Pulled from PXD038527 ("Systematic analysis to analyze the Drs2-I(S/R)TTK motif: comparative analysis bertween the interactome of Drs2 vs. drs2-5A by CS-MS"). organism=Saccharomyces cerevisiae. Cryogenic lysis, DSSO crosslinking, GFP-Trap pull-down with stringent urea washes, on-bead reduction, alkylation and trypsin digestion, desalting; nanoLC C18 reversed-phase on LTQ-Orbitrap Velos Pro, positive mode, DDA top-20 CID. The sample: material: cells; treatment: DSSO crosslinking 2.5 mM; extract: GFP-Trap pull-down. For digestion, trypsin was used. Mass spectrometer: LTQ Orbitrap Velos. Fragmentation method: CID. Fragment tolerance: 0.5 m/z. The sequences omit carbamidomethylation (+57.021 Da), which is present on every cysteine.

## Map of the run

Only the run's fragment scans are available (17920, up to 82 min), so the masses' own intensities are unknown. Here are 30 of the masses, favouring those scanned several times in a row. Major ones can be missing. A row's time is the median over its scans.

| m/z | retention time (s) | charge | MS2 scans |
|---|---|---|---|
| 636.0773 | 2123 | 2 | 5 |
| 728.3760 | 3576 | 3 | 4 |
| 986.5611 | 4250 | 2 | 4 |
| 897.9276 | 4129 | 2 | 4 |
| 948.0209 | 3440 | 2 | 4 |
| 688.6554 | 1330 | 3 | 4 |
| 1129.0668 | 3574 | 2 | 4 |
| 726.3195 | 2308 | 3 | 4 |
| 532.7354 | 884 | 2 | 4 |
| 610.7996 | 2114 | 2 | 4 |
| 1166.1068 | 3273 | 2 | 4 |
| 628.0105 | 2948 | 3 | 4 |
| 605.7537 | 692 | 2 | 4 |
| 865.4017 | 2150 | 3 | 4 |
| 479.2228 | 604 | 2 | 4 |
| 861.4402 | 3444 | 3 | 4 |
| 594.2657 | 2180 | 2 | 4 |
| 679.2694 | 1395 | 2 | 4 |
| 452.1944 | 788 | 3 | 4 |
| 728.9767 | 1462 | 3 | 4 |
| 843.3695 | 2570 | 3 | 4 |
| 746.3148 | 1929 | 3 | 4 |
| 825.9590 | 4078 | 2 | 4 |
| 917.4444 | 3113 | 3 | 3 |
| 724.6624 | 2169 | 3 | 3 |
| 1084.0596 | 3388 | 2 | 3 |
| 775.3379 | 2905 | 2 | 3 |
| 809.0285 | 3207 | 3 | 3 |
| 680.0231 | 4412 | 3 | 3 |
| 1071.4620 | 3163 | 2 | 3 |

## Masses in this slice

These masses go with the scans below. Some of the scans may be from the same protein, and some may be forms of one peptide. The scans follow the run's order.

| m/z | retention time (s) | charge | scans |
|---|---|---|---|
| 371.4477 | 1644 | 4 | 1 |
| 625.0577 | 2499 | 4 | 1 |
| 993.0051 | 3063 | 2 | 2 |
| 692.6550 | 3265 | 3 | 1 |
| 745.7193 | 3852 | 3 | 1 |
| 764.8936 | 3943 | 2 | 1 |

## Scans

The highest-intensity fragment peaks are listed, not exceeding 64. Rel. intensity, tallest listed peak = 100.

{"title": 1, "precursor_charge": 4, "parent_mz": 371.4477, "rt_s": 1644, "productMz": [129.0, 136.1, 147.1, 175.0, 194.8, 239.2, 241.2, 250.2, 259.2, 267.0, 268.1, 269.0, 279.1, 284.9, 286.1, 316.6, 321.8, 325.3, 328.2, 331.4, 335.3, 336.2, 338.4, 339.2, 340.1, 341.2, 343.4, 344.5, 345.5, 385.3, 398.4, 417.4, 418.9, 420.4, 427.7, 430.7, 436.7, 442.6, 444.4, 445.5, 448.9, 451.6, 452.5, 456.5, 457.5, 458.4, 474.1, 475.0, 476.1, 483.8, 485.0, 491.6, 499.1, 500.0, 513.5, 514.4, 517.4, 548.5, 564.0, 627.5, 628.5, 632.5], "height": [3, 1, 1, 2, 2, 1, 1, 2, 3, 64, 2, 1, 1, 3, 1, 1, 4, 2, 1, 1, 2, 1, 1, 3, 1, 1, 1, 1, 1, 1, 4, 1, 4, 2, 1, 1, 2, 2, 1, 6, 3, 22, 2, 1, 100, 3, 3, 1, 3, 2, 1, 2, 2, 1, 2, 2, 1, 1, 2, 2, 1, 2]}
Best match: LDKETTYDEIKK 99%
Fragment annotation:
m/z 457.5: y11^3
m/z 451.6: y11-18^3 or y11-17^3
m/z 398.4: y6^2
m/z 339.2: b3-18
m/z 259.2: y4^2
m/z 448.9: y7^2
m/z 483.8: b8^2
m/z 194.8: y3^2

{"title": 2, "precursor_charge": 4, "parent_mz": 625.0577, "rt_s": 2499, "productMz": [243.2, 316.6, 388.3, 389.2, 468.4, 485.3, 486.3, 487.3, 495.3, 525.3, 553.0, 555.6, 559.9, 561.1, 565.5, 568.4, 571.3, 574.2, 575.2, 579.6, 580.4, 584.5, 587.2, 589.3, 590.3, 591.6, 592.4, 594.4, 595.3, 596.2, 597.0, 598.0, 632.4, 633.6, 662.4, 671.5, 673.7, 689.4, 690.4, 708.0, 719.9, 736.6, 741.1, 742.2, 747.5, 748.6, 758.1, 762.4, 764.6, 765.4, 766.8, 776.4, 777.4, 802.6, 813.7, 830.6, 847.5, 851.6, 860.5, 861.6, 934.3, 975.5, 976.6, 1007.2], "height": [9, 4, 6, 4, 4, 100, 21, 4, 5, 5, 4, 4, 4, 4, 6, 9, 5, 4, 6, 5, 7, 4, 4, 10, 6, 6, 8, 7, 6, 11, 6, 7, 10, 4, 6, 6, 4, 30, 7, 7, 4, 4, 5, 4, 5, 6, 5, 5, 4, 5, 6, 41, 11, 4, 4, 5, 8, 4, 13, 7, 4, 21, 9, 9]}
Best match: none found

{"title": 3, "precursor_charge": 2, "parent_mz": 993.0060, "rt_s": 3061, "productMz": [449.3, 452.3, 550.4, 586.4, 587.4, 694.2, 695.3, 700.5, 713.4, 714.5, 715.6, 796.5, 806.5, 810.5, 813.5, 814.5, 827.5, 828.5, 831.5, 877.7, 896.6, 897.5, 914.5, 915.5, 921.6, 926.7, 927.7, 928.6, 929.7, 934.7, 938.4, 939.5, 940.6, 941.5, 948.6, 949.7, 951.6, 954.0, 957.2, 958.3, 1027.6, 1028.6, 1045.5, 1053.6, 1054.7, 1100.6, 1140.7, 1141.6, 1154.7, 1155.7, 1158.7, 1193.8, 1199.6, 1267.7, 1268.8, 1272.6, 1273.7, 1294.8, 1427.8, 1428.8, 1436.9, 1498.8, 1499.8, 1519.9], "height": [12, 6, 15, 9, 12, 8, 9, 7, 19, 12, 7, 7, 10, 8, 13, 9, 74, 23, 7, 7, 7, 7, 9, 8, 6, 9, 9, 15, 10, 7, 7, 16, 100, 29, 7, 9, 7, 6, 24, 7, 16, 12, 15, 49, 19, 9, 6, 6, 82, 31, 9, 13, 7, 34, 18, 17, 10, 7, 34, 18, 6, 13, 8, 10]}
Best match: ITASNACLTIINYTSNTK 99%
Fragment annotation:
m/z 940.6: y8
m/z 1154.7: y10
m/z 827.5: y7
m/z 1053.6: y9
m/z 1427.8: y12
m/z 1267.7: y11
m/z 1155.7: y10 isotope
m/z 941.5: y8 isotope
m/z 828.5: y7 isotope
m/z 1054.7: y9 isotope
m/z 713.4: y6
m/z 1268.8: y11 isotope
m/z 1428.8: y12 isotope
m/z 1272.6: b12
m/z 1027.6: b10-18
m/z 550.4: y5
m/z 1045.5: b10
m/z 813.5: b8-18
m/z 1498.8: y13
m/z 449.3: y4
m/z 1028.6: b10-18 isotope
m/z 1519.9: b14-17
m/z 1273.7: b12 isotope
m/z 914.5: b9-18
m/z 927.7: y17-18^2
m/z 1158.7: b11
m/z 810.5: y7-17
m/z 1499.8: y13 isotope
m/z 700.5: b7-18
m/z 831.5: b8
m/z 1141.6: b11-17
m/z 1140.7: b11-18

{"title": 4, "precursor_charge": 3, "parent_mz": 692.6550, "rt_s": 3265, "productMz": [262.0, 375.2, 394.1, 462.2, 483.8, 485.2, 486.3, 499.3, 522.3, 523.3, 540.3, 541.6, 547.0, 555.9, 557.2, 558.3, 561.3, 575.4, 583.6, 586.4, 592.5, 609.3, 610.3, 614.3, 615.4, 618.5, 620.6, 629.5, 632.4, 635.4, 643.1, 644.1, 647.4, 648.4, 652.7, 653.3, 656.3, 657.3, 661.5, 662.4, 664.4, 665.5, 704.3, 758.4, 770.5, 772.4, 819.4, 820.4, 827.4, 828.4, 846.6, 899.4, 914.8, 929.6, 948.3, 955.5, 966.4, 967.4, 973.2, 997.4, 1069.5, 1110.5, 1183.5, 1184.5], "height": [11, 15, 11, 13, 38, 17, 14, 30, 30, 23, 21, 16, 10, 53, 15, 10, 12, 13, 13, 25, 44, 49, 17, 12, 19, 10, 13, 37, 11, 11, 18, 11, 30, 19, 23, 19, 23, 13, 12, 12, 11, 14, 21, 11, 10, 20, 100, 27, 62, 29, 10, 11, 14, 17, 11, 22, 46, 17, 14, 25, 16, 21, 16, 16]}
Best match: MSYKDFPQLFN(+0.98)GGQATDR 95%
Fragment annotation:
m/z 819.4: y8
m/z 555.9: b9^2
m/z 966.4: y9
m/z 483.8: y9^2
m/z 629.5: b10^2
m/z 499.3: b8^2
m/z 647.4: y6
m/z 820.4: y8 isotope
m/z 997.4: b8
m/z 1110.5: b9
m/z 540.3: y10^2
m/z 704.3: y7
m/z 772.4: b6
m/z 929.6: y16^2
m/z 967.4: y9 isotope
m/z 973.2: y17^2
m/z 462.2: y4

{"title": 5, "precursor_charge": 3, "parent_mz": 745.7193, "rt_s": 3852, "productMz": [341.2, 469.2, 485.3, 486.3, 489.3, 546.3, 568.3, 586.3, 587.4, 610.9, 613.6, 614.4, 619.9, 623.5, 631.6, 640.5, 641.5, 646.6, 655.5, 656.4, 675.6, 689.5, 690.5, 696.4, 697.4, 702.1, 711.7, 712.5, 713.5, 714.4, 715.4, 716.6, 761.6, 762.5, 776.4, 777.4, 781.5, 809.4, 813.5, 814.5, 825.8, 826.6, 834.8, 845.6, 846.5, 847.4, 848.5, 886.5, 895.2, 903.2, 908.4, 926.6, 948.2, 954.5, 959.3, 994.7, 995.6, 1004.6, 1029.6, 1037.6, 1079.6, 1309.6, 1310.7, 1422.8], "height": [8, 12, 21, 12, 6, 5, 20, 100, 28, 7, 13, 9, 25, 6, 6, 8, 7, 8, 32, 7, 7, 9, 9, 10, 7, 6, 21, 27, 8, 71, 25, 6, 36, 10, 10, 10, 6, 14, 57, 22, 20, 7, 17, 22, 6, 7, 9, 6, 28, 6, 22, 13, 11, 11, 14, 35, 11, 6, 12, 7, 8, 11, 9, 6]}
Best match: unidentified

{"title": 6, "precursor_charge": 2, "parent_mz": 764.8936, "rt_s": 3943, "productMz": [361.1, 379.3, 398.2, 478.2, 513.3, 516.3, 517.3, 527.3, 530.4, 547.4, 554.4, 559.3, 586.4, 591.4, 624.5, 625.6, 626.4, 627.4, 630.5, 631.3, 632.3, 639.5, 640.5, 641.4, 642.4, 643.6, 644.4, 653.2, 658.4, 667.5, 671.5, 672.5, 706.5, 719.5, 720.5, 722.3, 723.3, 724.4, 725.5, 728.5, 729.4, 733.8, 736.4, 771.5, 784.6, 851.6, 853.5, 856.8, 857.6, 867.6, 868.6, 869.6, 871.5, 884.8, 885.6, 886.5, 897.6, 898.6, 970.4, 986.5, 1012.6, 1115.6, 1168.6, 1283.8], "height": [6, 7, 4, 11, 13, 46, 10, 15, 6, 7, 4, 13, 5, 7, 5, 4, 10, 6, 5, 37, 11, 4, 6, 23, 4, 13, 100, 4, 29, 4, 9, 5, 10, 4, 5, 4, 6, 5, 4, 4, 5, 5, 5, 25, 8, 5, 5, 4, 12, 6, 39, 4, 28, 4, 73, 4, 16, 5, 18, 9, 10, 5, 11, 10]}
Best match: unidentified

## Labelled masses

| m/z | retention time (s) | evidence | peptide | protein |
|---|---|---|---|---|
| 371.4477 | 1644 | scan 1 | LDKETTYDEIKK | TDH2 (or a close relative) |
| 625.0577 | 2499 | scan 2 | unlabelled | - |
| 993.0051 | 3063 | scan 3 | ITASNACLTIINYTSNTK | STE18 |
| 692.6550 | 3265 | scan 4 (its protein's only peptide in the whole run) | MSYKDFPQLFN(+0.98)GGQATDR | STT3 (rests on one peptide) |
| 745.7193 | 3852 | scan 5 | unlabelled | - |
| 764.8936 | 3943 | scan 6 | unlabelled | - |